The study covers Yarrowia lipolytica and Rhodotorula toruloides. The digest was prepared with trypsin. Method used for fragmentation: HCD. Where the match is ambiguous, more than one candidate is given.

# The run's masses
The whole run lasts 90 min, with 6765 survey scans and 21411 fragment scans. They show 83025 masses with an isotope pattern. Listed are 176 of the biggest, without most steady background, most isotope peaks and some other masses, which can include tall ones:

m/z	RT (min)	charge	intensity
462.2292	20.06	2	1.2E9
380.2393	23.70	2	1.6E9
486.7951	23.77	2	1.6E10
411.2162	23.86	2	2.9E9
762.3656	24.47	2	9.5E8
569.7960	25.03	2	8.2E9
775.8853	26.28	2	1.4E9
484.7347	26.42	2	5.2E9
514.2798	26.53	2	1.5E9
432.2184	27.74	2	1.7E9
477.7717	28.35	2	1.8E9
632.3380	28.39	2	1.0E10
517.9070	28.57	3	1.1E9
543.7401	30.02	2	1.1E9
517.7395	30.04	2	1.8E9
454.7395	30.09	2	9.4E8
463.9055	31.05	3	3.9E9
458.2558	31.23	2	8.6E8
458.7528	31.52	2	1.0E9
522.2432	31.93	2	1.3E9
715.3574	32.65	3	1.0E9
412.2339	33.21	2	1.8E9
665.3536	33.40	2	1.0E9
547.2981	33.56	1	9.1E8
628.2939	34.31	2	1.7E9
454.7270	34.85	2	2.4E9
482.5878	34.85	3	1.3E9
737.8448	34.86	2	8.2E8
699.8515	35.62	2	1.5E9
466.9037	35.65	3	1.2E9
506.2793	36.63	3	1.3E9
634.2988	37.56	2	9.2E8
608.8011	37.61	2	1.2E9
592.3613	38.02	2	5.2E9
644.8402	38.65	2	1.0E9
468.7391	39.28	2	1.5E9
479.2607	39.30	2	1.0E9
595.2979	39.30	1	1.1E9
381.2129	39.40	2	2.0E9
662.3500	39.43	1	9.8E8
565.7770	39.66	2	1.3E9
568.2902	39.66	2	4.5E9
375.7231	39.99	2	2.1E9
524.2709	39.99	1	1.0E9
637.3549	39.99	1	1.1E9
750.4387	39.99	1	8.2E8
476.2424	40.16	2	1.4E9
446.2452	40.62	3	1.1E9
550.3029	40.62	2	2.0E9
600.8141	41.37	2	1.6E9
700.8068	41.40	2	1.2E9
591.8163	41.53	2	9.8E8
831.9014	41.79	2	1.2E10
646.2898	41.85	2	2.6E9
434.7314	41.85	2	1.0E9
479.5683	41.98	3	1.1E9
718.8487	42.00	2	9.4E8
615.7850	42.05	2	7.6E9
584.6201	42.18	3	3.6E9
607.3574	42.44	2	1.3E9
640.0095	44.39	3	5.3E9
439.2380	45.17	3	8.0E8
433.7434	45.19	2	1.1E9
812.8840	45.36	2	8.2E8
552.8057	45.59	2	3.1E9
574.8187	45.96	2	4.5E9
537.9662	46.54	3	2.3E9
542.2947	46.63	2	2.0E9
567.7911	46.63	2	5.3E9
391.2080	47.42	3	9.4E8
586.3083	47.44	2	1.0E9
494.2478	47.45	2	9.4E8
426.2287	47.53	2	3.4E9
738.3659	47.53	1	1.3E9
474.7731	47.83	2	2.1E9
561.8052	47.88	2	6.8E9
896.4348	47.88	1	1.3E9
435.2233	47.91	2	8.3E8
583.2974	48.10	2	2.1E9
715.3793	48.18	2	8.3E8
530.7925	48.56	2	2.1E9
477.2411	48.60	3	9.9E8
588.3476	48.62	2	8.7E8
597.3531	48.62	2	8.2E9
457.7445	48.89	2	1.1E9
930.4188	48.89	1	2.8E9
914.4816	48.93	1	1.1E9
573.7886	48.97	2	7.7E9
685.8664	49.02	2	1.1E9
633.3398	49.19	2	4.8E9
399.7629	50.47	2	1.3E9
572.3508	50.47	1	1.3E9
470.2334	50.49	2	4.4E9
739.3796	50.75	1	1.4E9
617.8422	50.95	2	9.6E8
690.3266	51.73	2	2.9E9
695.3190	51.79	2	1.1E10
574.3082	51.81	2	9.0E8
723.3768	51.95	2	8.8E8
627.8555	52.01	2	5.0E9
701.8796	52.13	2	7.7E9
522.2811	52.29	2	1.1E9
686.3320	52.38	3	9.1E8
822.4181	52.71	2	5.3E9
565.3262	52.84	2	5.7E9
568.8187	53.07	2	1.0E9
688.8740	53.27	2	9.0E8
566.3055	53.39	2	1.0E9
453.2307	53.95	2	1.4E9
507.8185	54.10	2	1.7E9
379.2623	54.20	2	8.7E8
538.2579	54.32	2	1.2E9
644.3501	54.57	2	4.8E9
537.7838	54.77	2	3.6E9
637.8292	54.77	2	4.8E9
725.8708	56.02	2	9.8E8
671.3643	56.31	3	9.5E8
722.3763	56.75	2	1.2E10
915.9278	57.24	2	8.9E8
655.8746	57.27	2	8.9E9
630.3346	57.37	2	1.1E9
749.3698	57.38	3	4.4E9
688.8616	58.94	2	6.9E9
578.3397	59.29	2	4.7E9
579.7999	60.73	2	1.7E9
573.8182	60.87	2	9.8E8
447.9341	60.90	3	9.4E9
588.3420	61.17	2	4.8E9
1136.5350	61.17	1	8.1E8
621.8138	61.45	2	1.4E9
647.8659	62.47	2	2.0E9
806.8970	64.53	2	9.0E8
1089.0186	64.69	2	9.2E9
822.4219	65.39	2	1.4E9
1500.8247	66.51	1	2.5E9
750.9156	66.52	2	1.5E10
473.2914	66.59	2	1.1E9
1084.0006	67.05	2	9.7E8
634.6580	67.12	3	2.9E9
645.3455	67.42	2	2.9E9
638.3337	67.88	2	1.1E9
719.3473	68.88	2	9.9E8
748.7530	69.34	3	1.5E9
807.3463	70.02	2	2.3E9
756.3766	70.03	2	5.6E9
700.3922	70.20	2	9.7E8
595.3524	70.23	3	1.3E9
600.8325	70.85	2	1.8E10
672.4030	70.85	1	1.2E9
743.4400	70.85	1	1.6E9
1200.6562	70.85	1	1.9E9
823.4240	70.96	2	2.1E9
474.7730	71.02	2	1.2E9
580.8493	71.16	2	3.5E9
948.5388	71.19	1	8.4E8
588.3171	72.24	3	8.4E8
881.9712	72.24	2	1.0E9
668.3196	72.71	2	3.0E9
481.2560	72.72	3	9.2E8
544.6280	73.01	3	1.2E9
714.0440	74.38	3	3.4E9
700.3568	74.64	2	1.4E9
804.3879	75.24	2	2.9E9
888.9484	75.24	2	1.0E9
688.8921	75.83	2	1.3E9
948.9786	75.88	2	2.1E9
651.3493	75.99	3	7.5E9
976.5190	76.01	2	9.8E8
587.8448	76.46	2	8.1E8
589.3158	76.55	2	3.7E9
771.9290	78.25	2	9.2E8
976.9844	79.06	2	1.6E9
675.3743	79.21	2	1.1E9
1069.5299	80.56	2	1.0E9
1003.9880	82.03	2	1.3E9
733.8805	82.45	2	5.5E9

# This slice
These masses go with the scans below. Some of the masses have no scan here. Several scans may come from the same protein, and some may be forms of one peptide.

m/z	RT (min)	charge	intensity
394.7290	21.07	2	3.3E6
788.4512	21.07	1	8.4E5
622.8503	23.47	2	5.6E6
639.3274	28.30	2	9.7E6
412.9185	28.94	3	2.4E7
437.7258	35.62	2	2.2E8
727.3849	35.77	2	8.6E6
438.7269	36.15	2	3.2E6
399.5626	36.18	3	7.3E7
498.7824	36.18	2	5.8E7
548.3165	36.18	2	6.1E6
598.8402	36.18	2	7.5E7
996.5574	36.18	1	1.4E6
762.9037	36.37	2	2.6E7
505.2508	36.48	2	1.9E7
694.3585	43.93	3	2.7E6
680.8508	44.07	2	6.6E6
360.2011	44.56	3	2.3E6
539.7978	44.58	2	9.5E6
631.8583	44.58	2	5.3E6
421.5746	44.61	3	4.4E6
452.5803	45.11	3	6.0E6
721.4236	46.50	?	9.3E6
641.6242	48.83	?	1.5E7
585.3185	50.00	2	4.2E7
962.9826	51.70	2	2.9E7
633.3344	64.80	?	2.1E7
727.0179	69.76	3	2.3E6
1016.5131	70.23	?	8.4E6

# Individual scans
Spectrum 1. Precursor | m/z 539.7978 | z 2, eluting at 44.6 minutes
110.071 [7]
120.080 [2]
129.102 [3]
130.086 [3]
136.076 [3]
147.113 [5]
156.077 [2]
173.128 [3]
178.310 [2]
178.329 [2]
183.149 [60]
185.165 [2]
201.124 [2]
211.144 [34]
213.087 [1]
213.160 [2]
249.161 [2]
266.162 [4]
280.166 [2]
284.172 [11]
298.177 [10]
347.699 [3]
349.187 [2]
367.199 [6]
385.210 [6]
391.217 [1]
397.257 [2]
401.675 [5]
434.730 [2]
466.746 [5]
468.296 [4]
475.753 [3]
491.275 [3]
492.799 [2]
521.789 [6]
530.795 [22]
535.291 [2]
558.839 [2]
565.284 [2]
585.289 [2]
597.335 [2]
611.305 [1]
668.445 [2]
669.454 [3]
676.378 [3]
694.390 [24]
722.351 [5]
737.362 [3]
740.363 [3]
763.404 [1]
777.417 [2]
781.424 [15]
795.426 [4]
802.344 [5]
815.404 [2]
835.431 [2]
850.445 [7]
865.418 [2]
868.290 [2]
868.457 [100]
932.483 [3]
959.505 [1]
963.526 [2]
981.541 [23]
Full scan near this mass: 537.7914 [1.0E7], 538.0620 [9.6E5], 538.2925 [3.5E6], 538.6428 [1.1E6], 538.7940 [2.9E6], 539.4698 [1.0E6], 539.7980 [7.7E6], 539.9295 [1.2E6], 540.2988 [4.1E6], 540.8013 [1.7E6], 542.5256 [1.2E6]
Fragment annotation:
mz,ion
147.11,y1+
284.17,y2+
397.26,y3+
468.30,y4+
597.34,y5+
694.39,y6+
347.70,y6++
781.42,y7+
391.22,y7++
868.46,y8+
434.73,y8++
981.54,y9+
491.28,y9++
211.14,b2+
298.18,b3+
385.21,b4+
611.31,b6+
795.43,b8+
932.48,b9+
466.75,b9++
129.10,y1-H2O+
130.09,y1-NH3+
266.16,y2-H2O+
676.38,y6-H2O+
763.40,y7-H2O+
850.45,y8-H2O+
963.53,y9-H2O+
280.17,b3-H2O+
367.20,b4-H2O+
777.42,b8-H2O+
183.15,a2+
530.80,precursor-H2O++
173.13,int LS-CO
201.12,int LS
110.07,immonium H
Proposed peptide: PLSSPEALHK, probability 99%
Protein: Mitochondrial ribosomal subunit protein-domain containing protein (FGENESH: predicted gene_7.317, A0A0K3CLH9)

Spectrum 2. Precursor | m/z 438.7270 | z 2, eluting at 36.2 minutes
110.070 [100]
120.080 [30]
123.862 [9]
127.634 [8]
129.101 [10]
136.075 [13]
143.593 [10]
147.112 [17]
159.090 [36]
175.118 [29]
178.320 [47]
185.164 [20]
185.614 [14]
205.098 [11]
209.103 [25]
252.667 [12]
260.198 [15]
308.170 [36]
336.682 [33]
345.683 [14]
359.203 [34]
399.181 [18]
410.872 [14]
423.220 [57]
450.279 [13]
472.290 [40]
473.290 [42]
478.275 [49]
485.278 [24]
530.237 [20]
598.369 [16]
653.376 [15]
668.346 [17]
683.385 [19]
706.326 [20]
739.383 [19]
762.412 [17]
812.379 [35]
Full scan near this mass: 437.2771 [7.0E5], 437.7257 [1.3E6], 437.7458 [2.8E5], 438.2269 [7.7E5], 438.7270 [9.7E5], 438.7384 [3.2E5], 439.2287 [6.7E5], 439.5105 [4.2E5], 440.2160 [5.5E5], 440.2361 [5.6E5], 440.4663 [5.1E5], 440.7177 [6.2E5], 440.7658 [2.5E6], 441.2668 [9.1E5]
Fragment annotation:
mz,ion
205.10,y1+
399.18,y3+
668.35,y6+
739.38,y7+
209.10,b2+
308.17,b3+
478.28,b5+
336.68,b7++
450.28,a5+
110.07,immonium H
159.09,immonium W
Proposed peptide: HAVGLHGW, probability 95%
Protein: Zn(2)-C6 transcription factor (Rt10032_c02g1195, A0A511K9Y9)

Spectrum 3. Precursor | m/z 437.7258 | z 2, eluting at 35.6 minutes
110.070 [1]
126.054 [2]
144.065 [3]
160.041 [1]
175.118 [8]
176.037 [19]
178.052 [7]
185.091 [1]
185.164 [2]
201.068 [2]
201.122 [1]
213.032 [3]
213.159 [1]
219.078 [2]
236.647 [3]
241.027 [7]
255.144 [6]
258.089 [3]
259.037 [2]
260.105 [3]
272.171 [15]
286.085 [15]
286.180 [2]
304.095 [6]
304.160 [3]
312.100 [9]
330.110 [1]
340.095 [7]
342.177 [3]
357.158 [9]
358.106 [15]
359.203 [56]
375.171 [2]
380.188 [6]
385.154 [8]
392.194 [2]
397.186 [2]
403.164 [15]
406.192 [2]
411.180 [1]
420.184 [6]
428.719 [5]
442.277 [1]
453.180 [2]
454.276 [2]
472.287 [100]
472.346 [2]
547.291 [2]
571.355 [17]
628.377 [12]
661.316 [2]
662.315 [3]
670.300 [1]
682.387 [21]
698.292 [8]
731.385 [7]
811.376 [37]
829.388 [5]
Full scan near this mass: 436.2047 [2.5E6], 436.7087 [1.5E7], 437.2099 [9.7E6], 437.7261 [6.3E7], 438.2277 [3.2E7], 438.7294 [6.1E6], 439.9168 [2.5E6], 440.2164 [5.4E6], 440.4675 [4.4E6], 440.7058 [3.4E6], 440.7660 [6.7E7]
Fragment annotation:
mz,ion
175.12,y1+
272.17,y2+
359.20,y3+
472.29,y4+
236.65,y4++
219.08,b2+
403.16,b4+
255.14,y2-NH3+
342.18,y3-NH3+
454.28,y4-H2O+
201.07,b2-H2O+
385.15,b4-H2O+
375.17,a4+
428.72,precursor-H2O++
185.09,int PS
201.12,int SL
Proposed peptide: M(+15.99)APSLSPR, probability 70%; alternatively another sequence or form, probability 30%
Protein: RHTO0S25e00628g1_1 (RHTO0S_25e00628g, A0A061BH46), if the peptide is right

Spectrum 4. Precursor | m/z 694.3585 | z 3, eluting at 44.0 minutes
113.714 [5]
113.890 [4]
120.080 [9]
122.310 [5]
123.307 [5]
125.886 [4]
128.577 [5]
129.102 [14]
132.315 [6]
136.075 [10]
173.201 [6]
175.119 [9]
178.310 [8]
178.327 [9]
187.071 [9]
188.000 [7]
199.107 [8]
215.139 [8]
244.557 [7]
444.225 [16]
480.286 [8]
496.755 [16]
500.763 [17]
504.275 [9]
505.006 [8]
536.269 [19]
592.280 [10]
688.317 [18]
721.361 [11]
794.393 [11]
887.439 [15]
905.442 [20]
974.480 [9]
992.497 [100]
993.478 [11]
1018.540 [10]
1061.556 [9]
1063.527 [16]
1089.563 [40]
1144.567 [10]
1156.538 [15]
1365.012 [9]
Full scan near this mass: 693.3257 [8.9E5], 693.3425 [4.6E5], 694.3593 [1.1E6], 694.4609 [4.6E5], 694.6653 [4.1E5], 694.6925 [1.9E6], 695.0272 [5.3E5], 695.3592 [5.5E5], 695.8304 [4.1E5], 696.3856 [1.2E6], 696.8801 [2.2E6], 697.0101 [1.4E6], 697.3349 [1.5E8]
Fragment annotation:
mz,ion
175.12,y1+
794.39,y8+
992.50,y10+
496.76,y10++
1063.53,y11+
721.36,b7+
905.44,b9+
1018.54,b10+
1089.56,b11+
974.48,y10-H2O+
887.44,b9-H2O+
444.23,b9-H2O++
500.76,b10-H2O++
199.11,int PT
120.08,immonium F
Proposed peptide: RTASTFGPSLAPTTATTASSR, probability 90%
Protein: BY PROTMAP: gi|472585776|gb|EMS23327.1| Adipose-regulatory protein, Seipin family protein [Rhodosporidium toruloides NP11] gi|647400536|emb|CDR46095.1| RHTO0S12e00298g1_1 [Rhodosporidium toruloides] (FGENESH: predicted gene_14.260, A0A0K3CMH2)

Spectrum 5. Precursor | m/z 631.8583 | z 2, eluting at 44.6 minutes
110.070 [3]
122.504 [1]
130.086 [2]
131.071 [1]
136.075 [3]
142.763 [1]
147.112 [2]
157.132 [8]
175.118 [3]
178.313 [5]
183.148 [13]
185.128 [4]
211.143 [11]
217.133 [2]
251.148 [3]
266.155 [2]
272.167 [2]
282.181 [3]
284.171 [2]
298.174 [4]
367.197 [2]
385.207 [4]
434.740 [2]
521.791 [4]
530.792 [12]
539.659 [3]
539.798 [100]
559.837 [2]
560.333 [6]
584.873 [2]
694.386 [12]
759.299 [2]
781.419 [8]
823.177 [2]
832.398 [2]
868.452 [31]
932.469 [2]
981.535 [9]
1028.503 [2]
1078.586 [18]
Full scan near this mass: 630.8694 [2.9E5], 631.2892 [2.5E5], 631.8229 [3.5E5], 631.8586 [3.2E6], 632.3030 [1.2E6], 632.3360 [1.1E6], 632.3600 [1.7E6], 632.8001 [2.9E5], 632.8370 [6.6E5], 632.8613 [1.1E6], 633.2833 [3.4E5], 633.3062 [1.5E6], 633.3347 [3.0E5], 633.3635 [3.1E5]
Against scan 1, the neutral mass is about 184.12 Da heavier. The two peak together, so the shorter may have broken off the longer in the ion source. Recurring here: that scan's y1+, y2+, y6+, y7+, y8+ and y9+.
Fragment annotation:
mz,ion
147.11,y1+
284.17,y2+
694.39,y6+
781.42,y7+
868.45,y8+
981.54,y9+
1078.59,y10+
539.80,y10++
185.13,b2+
282.18,b3+
130.09,y1-NH3+
530.79,y10-H2O++
157.13,a2+
183.15,int LP-CO
211.14,int LP
251.15,int LH
298.17,int PLS
385.21,int PLSS
110.07,immonium H
Proposed peptide: ALPLSSPEALHK, probability 99%
Protein: Mitochondrial ribosomal subunit protein-domain containing protein (FGENESH: predicted gene_7.317, A0A0K3CLH9)

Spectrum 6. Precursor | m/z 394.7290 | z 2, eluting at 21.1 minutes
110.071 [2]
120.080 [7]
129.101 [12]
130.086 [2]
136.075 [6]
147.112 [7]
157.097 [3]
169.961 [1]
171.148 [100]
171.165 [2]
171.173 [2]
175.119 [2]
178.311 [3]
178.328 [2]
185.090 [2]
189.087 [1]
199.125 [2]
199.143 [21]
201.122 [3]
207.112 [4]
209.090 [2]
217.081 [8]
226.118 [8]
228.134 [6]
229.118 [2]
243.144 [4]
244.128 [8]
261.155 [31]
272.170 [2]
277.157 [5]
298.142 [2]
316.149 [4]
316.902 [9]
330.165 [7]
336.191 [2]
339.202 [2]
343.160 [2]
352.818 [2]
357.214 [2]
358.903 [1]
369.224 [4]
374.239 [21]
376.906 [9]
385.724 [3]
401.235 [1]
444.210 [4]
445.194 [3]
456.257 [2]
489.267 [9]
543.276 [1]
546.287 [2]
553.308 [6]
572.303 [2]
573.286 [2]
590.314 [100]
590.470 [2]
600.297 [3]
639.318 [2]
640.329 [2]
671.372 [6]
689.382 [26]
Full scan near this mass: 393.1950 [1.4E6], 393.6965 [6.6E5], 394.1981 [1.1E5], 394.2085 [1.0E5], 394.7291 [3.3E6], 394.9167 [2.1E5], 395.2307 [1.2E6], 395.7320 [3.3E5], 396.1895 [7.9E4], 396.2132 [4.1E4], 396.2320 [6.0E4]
Fragment annotation:
mz,ion
147.11,y1+
261.16,y2+
374.24,y3+
489.27,y4+
590.31,y5+
689.38,y6+
199.14,b2+
129.10,y1-H2O+
130.09,y1-NH3+
243.14,y2-H2O+
244.13,y2-NH3+
357.21,y3-NH3+
572.30,y5-H2O+
573.29,y5-NH3+
671.37,y6-H2O+
336.19,y6-H2O++
171.15,a2+
385.72,precursor-H2O++
189.09,int TD-CO
201.12,int VT
217.08,int TD
228.13,int IN
229.12,int DI
298.14,int VTD-H2O
316.15,int VTD
330.17,int TDI
343.16,int DIN
444.21,int TDIN
Proposed peptide: VVTDINK, probability 98%
Protein: Large ribosomal subunit protein uL4m (FGENESH: predicted gene_2.513, A0A0K3C9C1)

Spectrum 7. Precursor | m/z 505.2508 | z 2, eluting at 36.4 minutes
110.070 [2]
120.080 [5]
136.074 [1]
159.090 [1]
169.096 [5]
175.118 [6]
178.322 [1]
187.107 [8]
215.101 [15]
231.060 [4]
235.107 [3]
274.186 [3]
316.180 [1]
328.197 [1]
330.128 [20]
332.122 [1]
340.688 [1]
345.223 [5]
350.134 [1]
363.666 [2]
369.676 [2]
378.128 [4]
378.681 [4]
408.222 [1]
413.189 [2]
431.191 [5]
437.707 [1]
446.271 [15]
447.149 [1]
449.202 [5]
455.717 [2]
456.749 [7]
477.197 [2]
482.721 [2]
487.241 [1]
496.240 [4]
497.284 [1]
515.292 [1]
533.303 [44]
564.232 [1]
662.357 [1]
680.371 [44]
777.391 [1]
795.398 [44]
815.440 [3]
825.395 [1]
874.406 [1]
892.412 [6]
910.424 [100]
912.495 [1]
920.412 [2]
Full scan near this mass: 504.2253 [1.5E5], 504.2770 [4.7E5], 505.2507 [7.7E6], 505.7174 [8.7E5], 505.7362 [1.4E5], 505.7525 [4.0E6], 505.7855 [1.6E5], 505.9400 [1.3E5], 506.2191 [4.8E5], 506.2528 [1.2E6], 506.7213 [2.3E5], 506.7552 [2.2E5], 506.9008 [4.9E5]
Fragment annotation:
mz,ion
175.12,y1+
274.19,y2+
345.22,y3+
446.27,y4+
533.30,y5+
680.37,y6+
340.69,y6++
795.40,y7+
910.42,y8+
455.72,y8++
215.10,b2+
330.13,b3+
477.20,b4+
564.23,b5+
328.20,y3-NH3+
515.29,y5-H2O+
662.36,y6-H2O+
777.39,y7-H2O+
892.41,y8-H2O+
187.11,a2+
449.20,a4+
496.24,precursor-H2O++
231.06,int N(+0.98)D
235.11,int FS
332.12,int DFS-H2O
350.13,int DFS
378.13,int N(+0.98)DF
120.08,immonium F
Proposed peptide: VN(+0.98)DFSTAVR, probability 99%
Protein: Cytochrome c oxidase subunit 6, mitochondrial (RHTO0S_19e02300g, A0A061BFE8)

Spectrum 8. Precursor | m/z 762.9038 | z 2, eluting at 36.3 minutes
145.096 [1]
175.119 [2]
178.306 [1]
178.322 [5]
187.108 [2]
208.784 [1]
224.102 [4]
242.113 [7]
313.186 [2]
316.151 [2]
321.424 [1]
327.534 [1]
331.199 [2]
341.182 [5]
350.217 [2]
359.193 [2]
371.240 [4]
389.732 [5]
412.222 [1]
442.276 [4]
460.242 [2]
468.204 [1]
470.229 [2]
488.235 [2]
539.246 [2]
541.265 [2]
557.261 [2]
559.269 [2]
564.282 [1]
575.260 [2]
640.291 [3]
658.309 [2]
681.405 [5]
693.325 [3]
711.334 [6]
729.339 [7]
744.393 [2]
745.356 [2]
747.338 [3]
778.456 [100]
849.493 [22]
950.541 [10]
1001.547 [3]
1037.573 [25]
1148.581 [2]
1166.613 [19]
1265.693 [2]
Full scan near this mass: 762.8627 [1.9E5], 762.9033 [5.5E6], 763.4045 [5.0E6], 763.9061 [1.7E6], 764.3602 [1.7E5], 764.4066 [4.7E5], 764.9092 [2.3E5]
Fragment annotation:
mz,ion
175.12,y1+
371.24,y3+
442.28,y4+
681.41,y7+
778.46,y8+
389.73,y8++
849.49,y9+
950.54,y10+
1037.57,y11+
1166.61,y12+
1265.69,y13+
359.19,b4+
488.24,b5+
242.11,b3-H2O+
341.18,b4-H2O+
470.23,b5-H2O+
557.26,b6-H2O+
658.31,b7-H2O+
729.34,b8-H2O+
145.10,a2+
331.20,a4+
460.24,a5+
187.11,int SV
316.15,int SVE
Proposed peptide: ATSVESTAPPAAAPVR, probability 99%
Protein: Large ribosomal subunit protein uL4m (FGENESH: predicted gene_2.513, A0A0K3C9C1)

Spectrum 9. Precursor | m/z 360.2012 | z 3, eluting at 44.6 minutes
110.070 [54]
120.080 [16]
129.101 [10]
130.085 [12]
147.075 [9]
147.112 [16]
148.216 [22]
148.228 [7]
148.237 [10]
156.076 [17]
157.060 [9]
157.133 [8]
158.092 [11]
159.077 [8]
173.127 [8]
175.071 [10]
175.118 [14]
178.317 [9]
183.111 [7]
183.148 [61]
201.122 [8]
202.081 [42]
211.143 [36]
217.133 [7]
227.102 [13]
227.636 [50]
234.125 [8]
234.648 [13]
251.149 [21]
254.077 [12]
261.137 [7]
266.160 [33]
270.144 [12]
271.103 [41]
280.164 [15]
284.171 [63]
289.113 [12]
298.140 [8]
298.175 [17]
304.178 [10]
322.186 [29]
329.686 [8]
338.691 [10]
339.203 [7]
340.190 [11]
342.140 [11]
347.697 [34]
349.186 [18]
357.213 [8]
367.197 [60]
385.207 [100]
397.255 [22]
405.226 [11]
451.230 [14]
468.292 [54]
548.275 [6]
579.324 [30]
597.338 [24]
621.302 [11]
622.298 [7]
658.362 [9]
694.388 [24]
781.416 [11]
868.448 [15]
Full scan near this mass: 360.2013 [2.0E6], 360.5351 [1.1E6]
The same neutral mass as scan 1, in a different charge state and at about the same time. Recurring here: scan 1's y2+, y3+, y4+, y5+, y6+, y6++, y7+ and y8+.
Fragment annotation:
mz,ion
147.11,y1+
284.17,y2+
397.26,y3+
468.29,y4+
234.65,y4++
597.34,y5+
694.39,y6+
347.70,y6++
781.42,y7+
868.45,y8+
211.14,b2+
298.18,b3+
385.21,b4+
129.10,y1-H2O+
130.09,y1-NH3+
266.16,y2-H2O+
579.32,y5-H2O+
338.69,y6-H2O++
280.16,b3-H2O+
367.20,b4-H2O+
183.15,a2+
357.21,a4+
147.08,int SS-CO
157.06,int SS-H2O
173.13,int LS-CO
175.07,int SS
183.11,int LS-H2O
201.12,int LS
227.10,int PE
251.15,int LH
298.14,int PEA
322.19,int ALH
451.23,int EALH
110.07,immonium H
Proposed peptide: PLSSPEALHK, probability 99%
Protein: Mitochondrial ribosomal subunit protein-domain containing protein (FGENESH: predicted gene_7.317, A0A0K3CLH9)

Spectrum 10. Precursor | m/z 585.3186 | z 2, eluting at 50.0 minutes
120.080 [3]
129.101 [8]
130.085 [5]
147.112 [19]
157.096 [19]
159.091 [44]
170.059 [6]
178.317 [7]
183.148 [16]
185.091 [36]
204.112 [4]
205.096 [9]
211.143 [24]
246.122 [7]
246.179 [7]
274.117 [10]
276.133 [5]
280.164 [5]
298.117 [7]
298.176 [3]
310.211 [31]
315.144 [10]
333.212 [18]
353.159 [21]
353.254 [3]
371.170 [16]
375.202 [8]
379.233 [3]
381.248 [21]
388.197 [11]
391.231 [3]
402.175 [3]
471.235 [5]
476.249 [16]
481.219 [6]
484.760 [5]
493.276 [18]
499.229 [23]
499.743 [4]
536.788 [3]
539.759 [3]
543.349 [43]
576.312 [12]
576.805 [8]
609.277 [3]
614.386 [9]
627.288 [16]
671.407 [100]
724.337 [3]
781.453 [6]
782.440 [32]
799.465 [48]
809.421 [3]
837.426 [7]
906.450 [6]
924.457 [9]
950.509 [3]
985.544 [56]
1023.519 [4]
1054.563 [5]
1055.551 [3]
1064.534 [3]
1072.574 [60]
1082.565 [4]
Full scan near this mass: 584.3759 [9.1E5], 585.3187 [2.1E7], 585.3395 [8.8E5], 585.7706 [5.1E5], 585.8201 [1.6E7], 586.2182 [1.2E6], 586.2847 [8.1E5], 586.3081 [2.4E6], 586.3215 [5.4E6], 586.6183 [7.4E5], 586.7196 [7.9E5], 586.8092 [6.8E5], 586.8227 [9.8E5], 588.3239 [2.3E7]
Fragment annotation:
mz,ion
147.11,y1+
246.18,y2+
333.21,y3+
543.35,y5+
614.39,y6+
671.41,y7+
799.47,y8+
985.54,y9+
493.28,y9++
1072.57,y10+
536.79,y10++
185.09,b2+
371.17,b3+
499.23,b4+
627.29,b6+
724.34,b7+
837.43,b8+
924.46,b9+
1023.52,b10+
129.10,y1-H2O+
130.09,y1-NH3+
781.45,y8-H2O+
782.44,y8-NH3+
391.23,y8-H2O++
484.76,y9-NH3++
1054.56,y10-H2O+
1055.55,y10-NH3+
353.16,b3-H2O+
481.22,b4-H2O+
609.28,b6-H2O+
906.45,b9-H2O+
157.10,a2+
471.24,a4+
576.31,precursor-H2O++
576.81,precursor-NH3++
183.15,int PI-CO
211.14,int PI
246.12,int SW-CO
274.12,int SW
280.16,int PIS-H2O
298.18,int PIS
315.14,int WQ
402.18,int SWQ
159.09,immonium W
Proposed peptide: PSWQGAPISVK, probability 99%
Protein: BY PROTMAP: gi|472585147|gb|EMS22713.1| protein of gelsolin famlily [Rhodosporidium toruloides NP11] gi|647400088|emb|CDR45193.1| RHTO0S10e06546g1_1 [Rhodosporidium toruloides] (FGENESH: predicted gene_6.133, A0A0K3CFR5)

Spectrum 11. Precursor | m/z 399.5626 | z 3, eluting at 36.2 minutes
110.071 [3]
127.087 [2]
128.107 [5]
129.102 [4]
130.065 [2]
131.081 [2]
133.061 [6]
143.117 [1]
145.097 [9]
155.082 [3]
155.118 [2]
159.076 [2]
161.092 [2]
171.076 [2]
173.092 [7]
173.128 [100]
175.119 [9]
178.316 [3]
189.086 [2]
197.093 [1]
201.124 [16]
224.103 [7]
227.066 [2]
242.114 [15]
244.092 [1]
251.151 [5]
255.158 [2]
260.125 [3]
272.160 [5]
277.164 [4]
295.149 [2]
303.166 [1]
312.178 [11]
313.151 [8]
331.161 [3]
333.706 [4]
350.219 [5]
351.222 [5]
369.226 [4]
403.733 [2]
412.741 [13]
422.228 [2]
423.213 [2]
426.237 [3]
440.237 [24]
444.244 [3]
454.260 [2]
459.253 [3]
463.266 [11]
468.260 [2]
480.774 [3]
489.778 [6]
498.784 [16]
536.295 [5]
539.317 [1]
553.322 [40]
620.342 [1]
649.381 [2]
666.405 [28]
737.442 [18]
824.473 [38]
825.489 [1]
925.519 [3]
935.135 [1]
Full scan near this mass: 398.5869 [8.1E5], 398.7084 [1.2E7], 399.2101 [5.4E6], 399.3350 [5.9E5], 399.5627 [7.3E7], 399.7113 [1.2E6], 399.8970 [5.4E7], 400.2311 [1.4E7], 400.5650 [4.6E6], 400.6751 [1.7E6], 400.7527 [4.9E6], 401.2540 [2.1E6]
Fragment annotation:
mz,ion
175.12,y1+
312.18,y2+
440.24,y3+
553.32,y4+
277.16,y4++
666.41,y5+
333.71,y5++
737.44,y6+
369.23,y6++
824.47,y7+
412.74,y7++
925.52,y8+
463.27,y8++
498.78,y9++
201.12,b2+
272.16,b3+
295.15,y2-NH3+
422.23,y3-H2O+
423.21,y3-NH3+
536.30,y4-NH3+
649.38,y5-NH3+
403.73,y7-H2O++
454.26,y8-H2O++
489.78,y9-H2O++
539.32,y10-H2O++
173.13,a2+
131.08,int SA-CO
145.10,int AT-CO
155.08,int AT-H2O
159.08,int SA
161.09,int TS-CO
171.08,int TS-H2O
173.09,int AT
189.09,int TS
242.11,int ATS-H2O
260.13,int ATS
331.16,int ATSA
110.07,immonium H
Proposed peptide: TVATSALLQHR, probability 99%
Protein: Diphosphomevalonate decarboxylase (FGENESH: predicted gene_2.5, A0A0K3C915)

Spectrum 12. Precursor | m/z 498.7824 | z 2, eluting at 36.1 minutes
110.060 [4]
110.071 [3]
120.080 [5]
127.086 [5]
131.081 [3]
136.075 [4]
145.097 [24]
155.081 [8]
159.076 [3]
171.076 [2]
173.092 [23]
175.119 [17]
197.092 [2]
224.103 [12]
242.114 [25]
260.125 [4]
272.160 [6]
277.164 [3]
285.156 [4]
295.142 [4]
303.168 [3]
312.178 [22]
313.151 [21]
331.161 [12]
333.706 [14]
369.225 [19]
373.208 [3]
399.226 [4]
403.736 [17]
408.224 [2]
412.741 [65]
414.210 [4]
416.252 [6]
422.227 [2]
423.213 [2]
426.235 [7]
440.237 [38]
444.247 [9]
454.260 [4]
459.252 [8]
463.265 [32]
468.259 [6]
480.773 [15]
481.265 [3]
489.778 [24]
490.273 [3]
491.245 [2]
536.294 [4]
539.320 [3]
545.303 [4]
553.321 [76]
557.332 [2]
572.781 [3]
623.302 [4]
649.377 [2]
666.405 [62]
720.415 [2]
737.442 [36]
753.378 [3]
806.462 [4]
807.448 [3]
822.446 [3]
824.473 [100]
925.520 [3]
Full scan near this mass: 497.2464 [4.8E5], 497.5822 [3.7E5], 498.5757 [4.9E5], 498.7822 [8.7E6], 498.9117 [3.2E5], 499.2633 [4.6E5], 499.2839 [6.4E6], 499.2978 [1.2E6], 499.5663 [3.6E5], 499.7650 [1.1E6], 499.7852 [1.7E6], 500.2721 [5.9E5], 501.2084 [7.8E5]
Compared with scan 11, the neutral mass is about 200.12 Da lighter. The two peak together, so the shorter may have broken off the longer in the ion source. The peaks in common include scan 11's y5+, y5++, y6+, y6++, y7+, y7++, y8+ and y8++.
Fragment annotation:
mz,ion
175.12,y1+
312.18,y2+
440.24,y3+
553.32,y4+
277.16,y4++
666.41,y5+
333.71,y5++
737.44,y6+
369.23,y6++
824.47,y7+
412.74,y7++
925.52,y8+
463.27,y8++
173.09,b2+
260.13,b3+
331.16,b4+
444.25,b5+
557.33,b6+
822.45,b8+
422.23,y3-H2O+
423.21,y3-NH3+
536.29,y4-NH3+
649.38,y5-NH3+
720.42,y6-NH3+
806.46,y7-H2O+
807.45,y7-NH3+
403.74,y7-H2O++
454.26,y8-H2O++
155.08,b2-H2O+
242.11,b3-H2O+
313.15,b4-H2O+
426.24,b5-H2O+
539.32,b6-H2O+
145.10,a2+
303.17,a4+
416.25,a5+
489.78,precursor-H2O++
490.27,precursor-NH3++
131.08,int SA-CO
159.08,int SA
272.16,int SAL
373.21,int TSAL
110.07,immonium H
Proposed peptide: ATSALLQHR, probability 99%
Protein: Diphosphomevalonate decarboxylase (FGENESH: predicted gene_2.5, A0A0K3C915)

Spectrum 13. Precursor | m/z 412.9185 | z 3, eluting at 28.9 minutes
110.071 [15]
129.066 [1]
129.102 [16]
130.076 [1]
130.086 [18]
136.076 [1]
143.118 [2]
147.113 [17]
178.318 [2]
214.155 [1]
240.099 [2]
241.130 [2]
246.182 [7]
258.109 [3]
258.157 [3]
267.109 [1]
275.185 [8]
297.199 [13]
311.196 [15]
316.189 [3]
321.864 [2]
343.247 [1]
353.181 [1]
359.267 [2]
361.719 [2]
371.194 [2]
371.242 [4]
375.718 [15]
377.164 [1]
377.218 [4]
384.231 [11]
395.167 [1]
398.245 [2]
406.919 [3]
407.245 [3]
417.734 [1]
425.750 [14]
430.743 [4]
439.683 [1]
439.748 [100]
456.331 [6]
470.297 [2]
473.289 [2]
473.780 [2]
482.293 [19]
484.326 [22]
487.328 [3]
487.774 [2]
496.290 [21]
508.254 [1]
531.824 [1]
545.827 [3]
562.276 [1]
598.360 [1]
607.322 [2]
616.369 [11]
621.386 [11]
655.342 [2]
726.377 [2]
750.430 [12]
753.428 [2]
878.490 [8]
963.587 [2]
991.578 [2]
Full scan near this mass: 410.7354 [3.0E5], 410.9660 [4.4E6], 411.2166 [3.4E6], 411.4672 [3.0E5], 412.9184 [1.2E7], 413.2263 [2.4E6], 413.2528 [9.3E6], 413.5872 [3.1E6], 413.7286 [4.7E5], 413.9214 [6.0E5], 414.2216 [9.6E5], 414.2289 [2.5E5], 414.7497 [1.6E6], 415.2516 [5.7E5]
Fragment annotation:
mz,ion
147.11,y1+
246.18,y2+
359.27,y3+
487.33,y4+
616.37,y5+
753.43,y6+
377.22,y6++
258.16,b2+
371.24,b3+
484.33,b4+
621.39,b5+
311.20,b5++
750.43,b6+
375.72,b6++
878.49,b7+
439.75,b7++
991.58,b8+
496.29,b8++
545.83,b9++
129.10,y1-H2O+
130.09,y1-NH3+
470.30,y4-NH3+
598.36,y5-H2O+
241.13,b2-NH3+
430.74,b7-H2O++
487.77,b8-NH3++
343.25,a3+
456.33,a4+
406.92,precursor-H2O+++
407.25,precursor-NH3+++
240.10,int EQ-H2O
258.11,int EQ
267.11,int HE
353.18,int EQL-H2O
371.19,int EQL
395.17,int HEQ
508.25,int LHEQ
110.07,immonium H
Proposed peptide: TRLLHEQLVK, probability 50%; alternatively TRLLHEQIVK, probability 50%
These differ only by I and L, which have the same mass.
Protein: Large ribosomal subunit protein uL4m (FGENESH: predicted gene_2.513, A0A0K3C9C1)

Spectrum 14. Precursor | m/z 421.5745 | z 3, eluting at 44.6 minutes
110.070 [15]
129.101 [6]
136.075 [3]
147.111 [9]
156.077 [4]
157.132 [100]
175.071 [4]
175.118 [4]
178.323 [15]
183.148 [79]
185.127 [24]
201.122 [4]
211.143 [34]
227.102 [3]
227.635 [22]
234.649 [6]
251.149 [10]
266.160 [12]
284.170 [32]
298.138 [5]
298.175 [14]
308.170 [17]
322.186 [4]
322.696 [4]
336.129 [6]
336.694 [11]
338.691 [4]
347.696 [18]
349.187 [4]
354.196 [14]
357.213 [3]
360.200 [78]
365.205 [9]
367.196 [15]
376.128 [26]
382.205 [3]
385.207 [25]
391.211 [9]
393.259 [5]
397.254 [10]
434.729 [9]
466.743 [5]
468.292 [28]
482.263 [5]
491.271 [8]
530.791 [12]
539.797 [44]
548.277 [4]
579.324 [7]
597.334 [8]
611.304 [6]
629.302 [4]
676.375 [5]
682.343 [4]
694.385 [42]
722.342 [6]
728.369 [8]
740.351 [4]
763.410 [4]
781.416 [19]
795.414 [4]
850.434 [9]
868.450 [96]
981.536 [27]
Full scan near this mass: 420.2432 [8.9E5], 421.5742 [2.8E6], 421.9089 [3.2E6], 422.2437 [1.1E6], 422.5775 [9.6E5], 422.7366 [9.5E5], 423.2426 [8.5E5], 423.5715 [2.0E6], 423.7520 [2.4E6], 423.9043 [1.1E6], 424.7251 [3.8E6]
Same neutral mass as scan 5, in a different charge state and at about the same time. The peaks in common include that scan's b2+, y1+, y2+, y6+, y7+, y8+, y9+ and y10++.
Fragment annotation:
mz,ion
147.11,y1+
284.17,y2+
397.25,y3+
468.29,y4+
234.65,y4++
597.33,y5+
694.39,y6+
347.70,y6++
781.42,y7+
391.21,y7++
868.45,y8+
434.73,y8++
981.54,y9+
491.27,y9++
539.80,y10++
360.20,y10+++
185.13,b2+
795.41,b8+
129.10,y1-H2O+
266.16,y2-H2O+
579.32,y5-H2O+
676.38,y6-H2O+
338.69,y6-H2O++
763.41,y7-H2O+
382.21,y7-H2O++
850.43,y8-H2O+
482.26,y9-H2O++
530.79,y10-H2O++
157.13,a2+
175.07,int SS
183.15,int LP-CO
201.12,int LS
211.14,int LP
227.10,int PE
251.15,int LH
298.14,int PEA
298.18,int PLS
322.19,int ALH
385.21,int PLSS
548.28,int PEALH
611.30,int PLSSPE
110.07,immonium H
Proposed peptide: ALPLSSPEALHK, probability 99%
Protein: Mitochondrial ribosomal subunit protein-domain containing protein (FGENESH: predicted gene_7.317, A0A0K3CLH9)

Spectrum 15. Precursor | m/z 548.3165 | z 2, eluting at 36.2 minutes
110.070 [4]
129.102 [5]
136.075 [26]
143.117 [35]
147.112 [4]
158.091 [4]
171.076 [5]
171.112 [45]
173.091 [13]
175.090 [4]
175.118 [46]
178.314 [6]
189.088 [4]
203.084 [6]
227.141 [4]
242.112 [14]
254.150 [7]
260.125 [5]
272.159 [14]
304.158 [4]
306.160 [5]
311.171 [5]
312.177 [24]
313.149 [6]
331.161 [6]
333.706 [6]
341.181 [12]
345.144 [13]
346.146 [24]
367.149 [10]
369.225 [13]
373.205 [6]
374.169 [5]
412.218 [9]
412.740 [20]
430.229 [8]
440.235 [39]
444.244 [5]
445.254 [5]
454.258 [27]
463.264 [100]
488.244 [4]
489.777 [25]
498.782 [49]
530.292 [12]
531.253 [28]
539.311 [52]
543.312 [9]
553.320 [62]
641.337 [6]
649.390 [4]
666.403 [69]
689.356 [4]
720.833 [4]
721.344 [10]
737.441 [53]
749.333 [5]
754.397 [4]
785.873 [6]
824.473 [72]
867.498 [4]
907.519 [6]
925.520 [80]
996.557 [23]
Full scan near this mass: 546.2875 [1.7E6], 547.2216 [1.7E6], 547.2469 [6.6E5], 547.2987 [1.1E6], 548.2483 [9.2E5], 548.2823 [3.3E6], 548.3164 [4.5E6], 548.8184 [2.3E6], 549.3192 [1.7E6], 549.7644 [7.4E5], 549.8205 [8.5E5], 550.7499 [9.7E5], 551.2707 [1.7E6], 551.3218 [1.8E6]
Compared with scan 12, this peptide measures about 99.07 Da heavier. The two peak together, so the shorter may have broken off the longer in the ion source. Shared peaks include scan 12's y5+, y5++, y6+, y6++, y7+, y7++, y8+ and y8++. Moved by the same mass: scan 12's b2+ to 272.16 (b3+ here), b4+ to 430.23 (b5+ here), b5+ to 543.31 (b6+ here).
Fragment annotation:
mz,ion
175.12,y1+
312.18,y2+
440.24,y3+
553.32,y4+
666.40,y5+
333.71,y5++
737.44,y6+
369.23,y6++
824.47,y7+
412.74,y7++
925.52,y8+
463.26,y8++
996.56,y9+
498.78,y9++
171.11,b2+
272.16,b3+
430.23,b5+
543.31,b6+
158.09,y1-NH3+
454.26,y8-H2O++
489.78,y9-H2O++
254.15,b3-H2O+
341.18,b4-H2O+
412.22,b5-H2O+
143.12,a2+
539.31,precursor-H2O++
171.08,int TS-H2O
173.09,int AT
189.09,int TS
242.11,int ATS-H2O
260.13,int ATS
331.16,int ATSA
373.21,int TSAL
110.07,immonium H
Proposed peptide: VATSALLQHR, probability 99%
Protein: Diphosphomevalonate decarboxylase (FGENESH: predicted gene_2.5, A0A0K3C915)

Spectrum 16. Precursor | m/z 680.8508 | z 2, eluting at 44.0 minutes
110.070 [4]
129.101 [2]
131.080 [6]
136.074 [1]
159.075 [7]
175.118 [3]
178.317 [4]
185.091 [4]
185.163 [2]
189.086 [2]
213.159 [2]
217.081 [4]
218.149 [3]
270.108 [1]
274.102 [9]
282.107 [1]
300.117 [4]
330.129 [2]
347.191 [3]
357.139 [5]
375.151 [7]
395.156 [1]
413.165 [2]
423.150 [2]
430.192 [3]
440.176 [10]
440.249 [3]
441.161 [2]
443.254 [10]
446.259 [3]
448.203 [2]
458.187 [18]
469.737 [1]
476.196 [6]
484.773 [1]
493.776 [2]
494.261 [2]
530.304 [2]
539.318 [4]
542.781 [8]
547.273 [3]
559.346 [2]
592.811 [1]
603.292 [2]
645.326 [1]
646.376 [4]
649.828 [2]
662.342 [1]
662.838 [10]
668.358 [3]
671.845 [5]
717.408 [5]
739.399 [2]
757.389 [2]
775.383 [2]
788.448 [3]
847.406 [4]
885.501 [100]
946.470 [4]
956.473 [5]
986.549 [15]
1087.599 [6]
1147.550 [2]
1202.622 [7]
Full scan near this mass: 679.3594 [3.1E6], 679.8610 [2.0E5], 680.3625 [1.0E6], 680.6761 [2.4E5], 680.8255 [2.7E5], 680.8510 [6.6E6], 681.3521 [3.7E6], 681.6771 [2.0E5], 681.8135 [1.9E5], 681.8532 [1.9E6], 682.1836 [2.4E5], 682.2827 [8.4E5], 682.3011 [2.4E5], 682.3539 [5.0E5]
Fragment annotation:
mz,ion
218.15,y2+
347.19,y3+
446.26,y4+
559.35,y5+
646.38,y6+
717.41,y7+
788.45,y8+
885.50,y9+
443.25,y9++
986.55,y10+
493.78,y10++
1087.60,y11+
1202.62,y12+
159.08,b2+
274.10,b3+
375.15,b4+
476.20,b5+
129.10,y1-H2O+
484.77,y10-H2O++
592.81,y12-H2O++
357.14,b4-H2O+
458.19,b5-H2O+
131.08,a2+
448.20,a5+
671.85,precursor-H2O++
185.16,int LV-CO
189.09,int DT-CO
213.16,int LV
217.08,int DT
440.25,int PAASL
539.32,int PAASLV
Proposed peptide: SADTTPAASLVEAK, probability 99%
Protein: BY PROTMAP: gi|472585147|gb|EMS22713.1| protein of gelsolin famlily [Rhodosporidium toruloides NP11] gi|647400088|emb|CDR45193.1| RHTO0S10e06546g1_1 [Rhodosporidium toruloides] (FGENESH: predicted gene_6.133, A0A0K3CFR5)

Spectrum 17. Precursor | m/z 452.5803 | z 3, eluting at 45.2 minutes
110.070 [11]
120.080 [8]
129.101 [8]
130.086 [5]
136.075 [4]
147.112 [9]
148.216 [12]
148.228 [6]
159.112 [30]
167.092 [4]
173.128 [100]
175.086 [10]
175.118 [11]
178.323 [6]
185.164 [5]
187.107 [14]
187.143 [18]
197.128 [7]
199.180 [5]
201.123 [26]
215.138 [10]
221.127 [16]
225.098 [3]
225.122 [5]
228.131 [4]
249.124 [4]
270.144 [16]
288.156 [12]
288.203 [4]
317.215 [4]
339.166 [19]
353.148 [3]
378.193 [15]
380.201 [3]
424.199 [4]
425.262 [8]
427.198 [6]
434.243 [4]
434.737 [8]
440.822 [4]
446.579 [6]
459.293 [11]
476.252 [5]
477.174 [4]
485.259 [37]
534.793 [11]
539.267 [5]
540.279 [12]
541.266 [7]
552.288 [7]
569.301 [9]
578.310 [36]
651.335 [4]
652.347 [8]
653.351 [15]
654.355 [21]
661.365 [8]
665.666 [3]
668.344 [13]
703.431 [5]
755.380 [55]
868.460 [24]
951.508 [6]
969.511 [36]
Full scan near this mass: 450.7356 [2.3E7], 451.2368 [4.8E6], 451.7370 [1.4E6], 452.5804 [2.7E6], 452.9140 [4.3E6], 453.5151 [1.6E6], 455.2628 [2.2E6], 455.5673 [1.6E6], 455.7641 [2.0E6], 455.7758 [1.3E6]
Fragment annotation:
mz,ion
175.12,y1+
288.20,y2+
425.26,y3+
668.34,y5+
755.38,y6+
378.19,y6++
868.46,y7+
434.74,y7++
969.51,y8+
485.26,y8++
534.79,y9++
578.31,y10++
201.12,b2+
288.16,b3+
951.51,y8-H2O+
476.25,y8-H2O++
569.30,y10-H2O++
270.14,b3-H2O+
173.13,a2+
446.58,precursor-H2O+++
159.11,int SV-CO
187.11,int SV
187.14,int TL-CO
197.13,int TL-H2O
215.14,int TL
110.07,immonium H
Proposed peptide: SLSVTLSQDHLR, probability 99%
Protein: Diphosphomevalonate decarboxylase (FGENESH: predicted gene_2.5, A0A0K3C915)

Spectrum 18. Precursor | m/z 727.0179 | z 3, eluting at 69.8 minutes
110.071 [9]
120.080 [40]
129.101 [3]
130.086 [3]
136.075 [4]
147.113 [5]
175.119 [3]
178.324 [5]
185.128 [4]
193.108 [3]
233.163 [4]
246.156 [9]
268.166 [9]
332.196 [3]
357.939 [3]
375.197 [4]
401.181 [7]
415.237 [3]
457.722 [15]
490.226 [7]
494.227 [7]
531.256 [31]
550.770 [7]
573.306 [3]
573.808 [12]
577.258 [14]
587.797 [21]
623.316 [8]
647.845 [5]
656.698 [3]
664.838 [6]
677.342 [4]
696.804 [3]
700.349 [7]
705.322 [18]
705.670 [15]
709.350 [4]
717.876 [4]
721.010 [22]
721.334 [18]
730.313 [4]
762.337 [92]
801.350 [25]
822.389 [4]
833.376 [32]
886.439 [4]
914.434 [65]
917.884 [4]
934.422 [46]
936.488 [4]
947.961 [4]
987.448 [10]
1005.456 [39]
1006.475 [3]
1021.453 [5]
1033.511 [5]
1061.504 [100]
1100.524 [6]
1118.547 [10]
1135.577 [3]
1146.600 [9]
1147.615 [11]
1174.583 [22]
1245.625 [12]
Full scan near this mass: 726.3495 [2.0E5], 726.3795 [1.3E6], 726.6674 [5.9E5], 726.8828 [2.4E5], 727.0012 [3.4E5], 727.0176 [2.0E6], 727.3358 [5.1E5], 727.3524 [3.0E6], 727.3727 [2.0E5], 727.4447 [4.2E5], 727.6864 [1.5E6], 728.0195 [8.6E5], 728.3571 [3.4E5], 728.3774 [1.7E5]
Fragment annotation:
mz,ion
175.12,y1+
246.16,y2+
375.20,y3+
490.23,y4+
577.26,y5+
705.32,y6+
762.34,y7+
833.38,y8+
934.42,y9+
1005.46,y10+
1118.55,y11+
730.31,b5+
801.35,b6+
401.18,b6++
914.43,b7+
457.72,b7++
1061.50,b8+
531.26,b8++
1174.58,b9+
587.80,b9++
1245.63,b10+
623.32,b10++
987.45,y10-H2O+
494.23,y10-H2O++
1100.52,y11-H2O+
550.77,y11-H2O++
664.84,b11-H2O++
700.35,b12-H2O++
886.44,a7+
1033.51,a8+
1146.60,a9+
721.01,precursor-H2O+++
185.13,int AL
332.20,int ALF
120.08,immonium F
Proposed peptide: REWEEALFIATAGQSDEAR, probability 99%
Protein: Large ribosomal subunit protein uL4m (FGENESH: predicted gene_2.513, A0A0K3C9C1)

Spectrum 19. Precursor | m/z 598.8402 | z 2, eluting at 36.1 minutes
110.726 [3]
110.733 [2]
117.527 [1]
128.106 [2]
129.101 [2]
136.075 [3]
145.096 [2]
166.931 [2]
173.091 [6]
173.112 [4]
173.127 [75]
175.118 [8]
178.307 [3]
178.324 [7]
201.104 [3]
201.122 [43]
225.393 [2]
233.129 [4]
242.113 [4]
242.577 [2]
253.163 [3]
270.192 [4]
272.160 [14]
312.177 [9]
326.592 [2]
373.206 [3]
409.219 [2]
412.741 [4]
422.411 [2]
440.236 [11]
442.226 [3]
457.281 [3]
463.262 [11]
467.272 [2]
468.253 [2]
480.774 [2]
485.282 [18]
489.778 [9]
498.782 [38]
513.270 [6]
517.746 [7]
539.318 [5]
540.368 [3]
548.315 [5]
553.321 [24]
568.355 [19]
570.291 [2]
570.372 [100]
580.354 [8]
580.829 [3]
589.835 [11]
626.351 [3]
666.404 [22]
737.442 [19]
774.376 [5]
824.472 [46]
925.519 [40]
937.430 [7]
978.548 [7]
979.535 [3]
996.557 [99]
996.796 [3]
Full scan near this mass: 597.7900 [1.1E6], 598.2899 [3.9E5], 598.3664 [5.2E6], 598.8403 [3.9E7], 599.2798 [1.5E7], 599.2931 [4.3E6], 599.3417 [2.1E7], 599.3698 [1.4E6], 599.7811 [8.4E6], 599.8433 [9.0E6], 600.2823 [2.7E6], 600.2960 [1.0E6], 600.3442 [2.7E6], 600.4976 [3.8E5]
Same neutral mass as scan 11, in a different charge state and at about the same time. Recurring here: scan 11's y4+, y5+, y6+, y7+, y7++, y8+, y8++ and y9++.
Fragment annotation:
mz,ion
175.12,y1+
312.18,y2+
440.24,y3+
553.32,y4+
666.40,y5+
737.44,y6+
824.47,y7+
412.74,y7++
925.52,y8+
463.26,y8++
996.56,y9+
498.78,y9++
548.32,y10++
201.12,b2+
272.16,b3+
373.21,b4+
978.55,y9-H2O+
979.54,y9-NH3+
489.78,y9-H2O++
539.32,y10-H2O++
442.23,b5-H2O+
513.27,b6-H2O+
626.35,b7-H2O+
173.13,a2+
589.84,precursor-H2O++
145.10,int AT-CO
173.09,int AT
Proposed peptide: TVATSALLQHR, probability 99%
Protein: Diphosphomevalonate decarboxylase (FGENESH: predicted gene_2.5, A0A0K3C915)

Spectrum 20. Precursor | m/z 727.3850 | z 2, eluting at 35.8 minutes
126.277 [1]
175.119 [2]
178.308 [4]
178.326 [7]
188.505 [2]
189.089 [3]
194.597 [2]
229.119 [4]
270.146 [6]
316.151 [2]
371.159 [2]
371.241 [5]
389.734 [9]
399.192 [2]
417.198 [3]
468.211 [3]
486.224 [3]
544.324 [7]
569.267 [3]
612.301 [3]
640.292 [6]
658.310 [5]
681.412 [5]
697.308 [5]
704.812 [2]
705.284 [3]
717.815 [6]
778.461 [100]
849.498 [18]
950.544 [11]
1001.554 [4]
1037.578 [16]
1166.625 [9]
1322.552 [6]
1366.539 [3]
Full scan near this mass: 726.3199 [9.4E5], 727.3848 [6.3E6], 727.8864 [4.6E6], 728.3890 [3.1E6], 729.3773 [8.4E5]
Compared with scan 8, this peptide measures about 71.04 Da lighter. The peaks in common include scan 8's y3+, y7+, y8+, y8++, y9+, y10+, y11+ and y12+. Moved by the same mass: scan 8's b5+ to 417.20 (b4+ here).
Fragment annotation:
mz,ion
175.12,y1+
371.24,y3+
681.41,y7+
778.46,y8+
389.73,y8++
849.50,y9+
950.54,y10+
1037.58,y11+
1166.63,y12+
189.09,b2+
417.20,b4+
270.15,b3-H2O+
399.19,b4-H2O+
486.22,b5-H2O+
658.31,b7-H2O+
229.12,int VE
316.15,int SVE
Proposed peptide: TSVESTAPPAAAPVR, probability 99%
Protein: Large ribosomal subunit protein uL4m (FGENESH: predicted gene_2.513, A0A0K3C9C1)

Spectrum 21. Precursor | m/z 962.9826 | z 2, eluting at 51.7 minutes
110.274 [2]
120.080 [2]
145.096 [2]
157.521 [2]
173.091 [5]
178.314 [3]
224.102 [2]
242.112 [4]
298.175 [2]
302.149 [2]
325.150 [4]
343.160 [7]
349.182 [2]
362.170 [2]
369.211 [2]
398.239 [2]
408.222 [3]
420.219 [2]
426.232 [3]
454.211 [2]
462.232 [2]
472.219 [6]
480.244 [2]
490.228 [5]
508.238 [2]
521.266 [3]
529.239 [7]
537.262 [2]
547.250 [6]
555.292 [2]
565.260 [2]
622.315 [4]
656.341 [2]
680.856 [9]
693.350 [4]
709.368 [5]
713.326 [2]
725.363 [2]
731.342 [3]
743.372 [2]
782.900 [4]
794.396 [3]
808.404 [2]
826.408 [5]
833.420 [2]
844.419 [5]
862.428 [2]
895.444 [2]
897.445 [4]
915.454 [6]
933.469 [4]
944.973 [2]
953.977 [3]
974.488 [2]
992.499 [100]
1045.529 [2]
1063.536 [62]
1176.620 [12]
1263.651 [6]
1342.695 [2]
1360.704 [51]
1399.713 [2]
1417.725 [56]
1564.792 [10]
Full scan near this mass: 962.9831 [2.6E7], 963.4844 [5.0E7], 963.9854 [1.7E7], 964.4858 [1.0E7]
Relative to scan 4, the neutral mass is about 156.10 Da lighter. Shared peaks include scan 4's y8+, y10+ and y11+. Moved by the same mass: scan 4's b7+ to 565.26 (b6+ here), b10+ to 862.43 (b9+ here), b11+ to 933.47 (b10+ here).
Fragment annotation:
mz,ion
349.18,y3+
420.22,y4+
521.27,y5+
622.32,y6+
693.35,y7+
794.40,y8+
895.44,y9+
992.50,y10+
1063.54,y11+
1176.62,y12+
1263.65,y13+
1360.70,y14+
680.86,y14++
1417.73,y15+
709.37,y15++
1564.79,y16+
782.90,y16++
833.42,y17++
173.09,b2+
508.24,b5+
565.26,b6+
862.43,b9+
933.47,b10+
974.49,y10-H2O+
1045.53,y11-H2O+
1342.70,y14-H2O+
1399.71,y15-H2O+
242.11,b3-H2O+
343.16,b4-H2O+
490.23,b5-H2O+
547.25,b6-H2O+
844.42,b9-H2O+
915.45,b10-H2O+
145.10,a2+
480.24,a5+
537.26,a6+
953.98,precursor-H2O++
298.18,int PSL
302.15,int FGP
369.21,int PSLA
120.08,immonium F
Proposed peptide: TASTFGPSLAPTTATTASSR, probability 99%
Protein: BY PROTMAP: gi|472585776|gb|EMS23327.1| Adipose-regulatory protein, Seipin family protein [Rhodosporidium toruloides NP11] gi|647400536|emb|CDR46095.1| RHTO0S12e00298g1_1 [Rhodosporidium toruloides] (FGENESH: predicted gene_14.260, A0A0K3CMH2)

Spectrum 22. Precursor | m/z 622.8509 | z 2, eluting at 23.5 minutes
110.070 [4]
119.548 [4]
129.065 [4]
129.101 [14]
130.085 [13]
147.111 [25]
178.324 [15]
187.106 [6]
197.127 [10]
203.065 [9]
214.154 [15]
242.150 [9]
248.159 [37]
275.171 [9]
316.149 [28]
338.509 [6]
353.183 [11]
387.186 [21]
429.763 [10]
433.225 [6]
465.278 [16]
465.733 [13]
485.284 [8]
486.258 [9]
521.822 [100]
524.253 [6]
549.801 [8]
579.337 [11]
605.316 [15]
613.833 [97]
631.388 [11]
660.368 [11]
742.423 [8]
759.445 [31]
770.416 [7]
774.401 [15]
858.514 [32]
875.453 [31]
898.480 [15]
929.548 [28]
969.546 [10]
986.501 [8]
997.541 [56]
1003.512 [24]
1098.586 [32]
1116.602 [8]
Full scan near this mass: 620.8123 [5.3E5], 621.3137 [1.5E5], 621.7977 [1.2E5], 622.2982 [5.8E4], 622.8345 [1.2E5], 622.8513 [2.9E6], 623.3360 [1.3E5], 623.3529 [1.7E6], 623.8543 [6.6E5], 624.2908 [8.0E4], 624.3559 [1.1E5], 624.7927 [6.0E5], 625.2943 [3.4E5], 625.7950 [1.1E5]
Fragment annotation:
mz,ion
147.11,y1+
248.16,y2+
631.39,y5+
759.45,y6+
858.51,y7+
429.76,y7++
929.55,y8+
465.28,y8++
521.82,y9++
579.34,y10++
203.07,b2+
316.15,b3+
387.19,b4+
486.26,b5+
770.42,b7+
898.48,b8+
997.54,b9+
1098.59,b10+
549.80,b10++
129.10,y1-H2O+
130.09,y1-NH3+
742.42,y6-NH3+
969.55,a9+
485.28,int RQVT
Proposed peptide: SDLAVQRQVTK, probability 99%
Protein: Zn(2)-C6 transcription factor (Rt10032_c02g1195, A0A511K9Y9)
Probable co-eluting peptide: QLQTNSNALQK [z=2] - b2+ 242.15, y2+ 275.17, y6+ 660.37, y8+ 875.45, y9+ 1003.51, y10+ 1116.60

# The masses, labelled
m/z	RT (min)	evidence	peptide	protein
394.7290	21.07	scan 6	VVTDINK	Large ribosomal subunit protein uL4m (A0A0K3C9C1)
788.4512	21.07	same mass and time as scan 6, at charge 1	VVTDINK	Large ribosomal subunit protein uL4m (A0A0K3C9C1)
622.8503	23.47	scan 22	SDLAVQRQVTK	Zn(2)-C6 transcription factor (A0A511K9Y9)
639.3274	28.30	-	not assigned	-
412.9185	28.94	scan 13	TRLLHEQLVK (I or L uncertain)	Large ribosomal subunit protein uL4m (A0A0K3C9C1)
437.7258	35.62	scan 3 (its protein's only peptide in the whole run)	M(+15.99)APSLSPR (uncertain)	RHTO0S25e00628g1_1 (A0A061BH46), if the peptide is right (rests on one peptide)
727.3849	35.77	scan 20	TSVESTAPPAAAPVR	Large ribosomal subunit protein uL4m (A0A0K3C9C1)
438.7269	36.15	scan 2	HAVGLHGW	Zn(2)-C6 transcription factor (A0A511K9Y9)
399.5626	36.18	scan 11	TVATSALLQHR	Diphosphomevalonate decarboxylase (A0A0K3C915)
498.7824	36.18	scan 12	ATSALLQHR	Diphosphomevalonate decarboxylase (A0A0K3C915)
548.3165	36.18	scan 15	VATSALLQHR	Diphosphomevalonate decarboxylase (A0A0K3C915)
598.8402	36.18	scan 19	TVATSALLQHR	Diphosphomevalonate decarboxylase (A0A0K3C915)
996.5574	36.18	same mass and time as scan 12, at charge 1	ATSALLQHR	Diphosphomevalonate decarboxylase (A0A0K3C915)
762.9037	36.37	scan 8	ATSVESTAPPAAAPVR	Large ribosomal subunit protein uL4m (A0A0K3C9C1)
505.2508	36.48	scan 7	VN(+0.98)DFSTAVR	Cytochrome c oxidase subunit 6, mitochondrial (A0A061BFE8)
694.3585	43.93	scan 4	RTASTFGPSLAPTTATTASSR	BY PROTMAP: gi|472585776|gb|EMS23327.1| Adipose-regulatory protein, Seipin family protein [Rhodosporidium toruloides NP11] gi|647400536|emb|CDR46095.1| RHTO0S12e00298g1_1 [Rhodosporidium toruloides] (A0A0K3CMH2)
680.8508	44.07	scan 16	SADTTPAASLVEAK	BY PROTMAP: gi|472585147|gb|EMS22713.1| protein of gelsolin famlily [Rhodosporidium toruloides NP11] gi|647400088|emb|CDR45193.1| RHTO0S10e06546g1_1 [Rhodosporidium toruloides] (A0A0K3CFR5)
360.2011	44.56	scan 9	PLSSPEALHK	Mitochondrial ribosomal subunit protein-domain containing protein (A0A0K3CLH9)
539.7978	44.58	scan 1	PLSSPEALHK	Mitochondrial ribosomal subunit protein-domain containing protein (A0A0K3CLH9)
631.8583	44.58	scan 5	ALPLSSPEALHK	Mitochondrial ribosomal subunit protein-domain containing protein (A0A0K3CLH9)
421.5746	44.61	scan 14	ALPLSSPEALHK	Mitochondrial ribosomal subunit protein-domain containing protein (A0A0K3CLH9)
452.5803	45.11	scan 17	SLSVTLSQDHLR	Diphosphomevalonate decarboxylase (A0A0K3C915)
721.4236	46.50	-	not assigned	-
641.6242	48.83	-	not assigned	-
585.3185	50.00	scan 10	PSWQGAPISVK	BY PROTMAP: gi|472585147|gb|EMS22713.1| protein of gelsolin famlily [Rhodosporidium toruloides NP11] gi|647400088|emb|CDR45193.1| RHTO0S10e06546g1_1 [Rhodosporidium toruloides] (A0A0K3CFR5)
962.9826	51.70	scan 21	TASTFGPSLAPTTATTASSR	BY PROTMAP: gi|472585776|gb|EMS23327.1| Adipose-regulatory protein, Seipin family protein [Rhodosporidium toruloides NP11] gi|647400536|emb|CDR46095.1| RHTO0S12e00298g1_1 [Rhodosporidium toruloides] (A0A0K3CMH2)
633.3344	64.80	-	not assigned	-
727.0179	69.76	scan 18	REWEEALFIATAGQSDEAR	Large ribosomal subunit protein uL4m (A0A0K3C9C1)
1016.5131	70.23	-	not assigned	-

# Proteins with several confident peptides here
- Scans 1, 5, 9 and 14: 2 peptides of Mitochondrial ribosomal subunit protein-domain containing protein (FGENESH: predicted gene_7.317, A0A0K3CLH9). These scans cover residues 127-138 of its 268 residues.
- Scans 2 and 22: 2 peptides of Zn(2)-C6 transcription factor (Rt10032_c02g1195, A0A511K9Y9). These scans cover residues 83-90 and 130-140 of its 885 residues.
- Scans 4 and 21: 2 peptides of BY PROTMAP: gi|472585776|gb|EMS23327.1| Adipose-regulatory protein, Seipin family protein [Rhodosporidium toruloides NP11] gi|647400536|emb|CDR46095.1| RHTO0S12e00298g1_1 [Rhodosporidium toruloides] (FGENESH: predicted gene_14.260, A0A0K3CMH2). These scans cover residues 466-486 of its 507 residues.
- Scans 6, 8, 13, 18 and 20: 5 peptides of Large ribosomal subunit protein uL4m (FGENESH: predicted gene_2.513, A0A0K3C9C1). These scans cover residues 24-39, 217-245 and 260-266 of its 342 residues.
- Scans 10 and 16: 2 peptides of BY PROTMAP: gi|472585147|gb|EMS22713.1| protein of gelsolin famlily [Rhodosporidium toruloides NP11] gi|647400088|emb|CDR45193.1| RHTO0S10e06546g1_1 [Rhodosporidium toruloides] (FGENESH: predicted gene_6.133, A0A0K3CFR5). These scans cover residues 246-259 and 478-488 of its 1070 residues.
- Scans 11, 12, 15, 17 and 19: 4 peptides of Diphosphomevalonate decarboxylase (FGENESH: predicted gene_2.5, A0A0K3C915). These scans cover residues 37-48 and 226-236 of its 412 residues.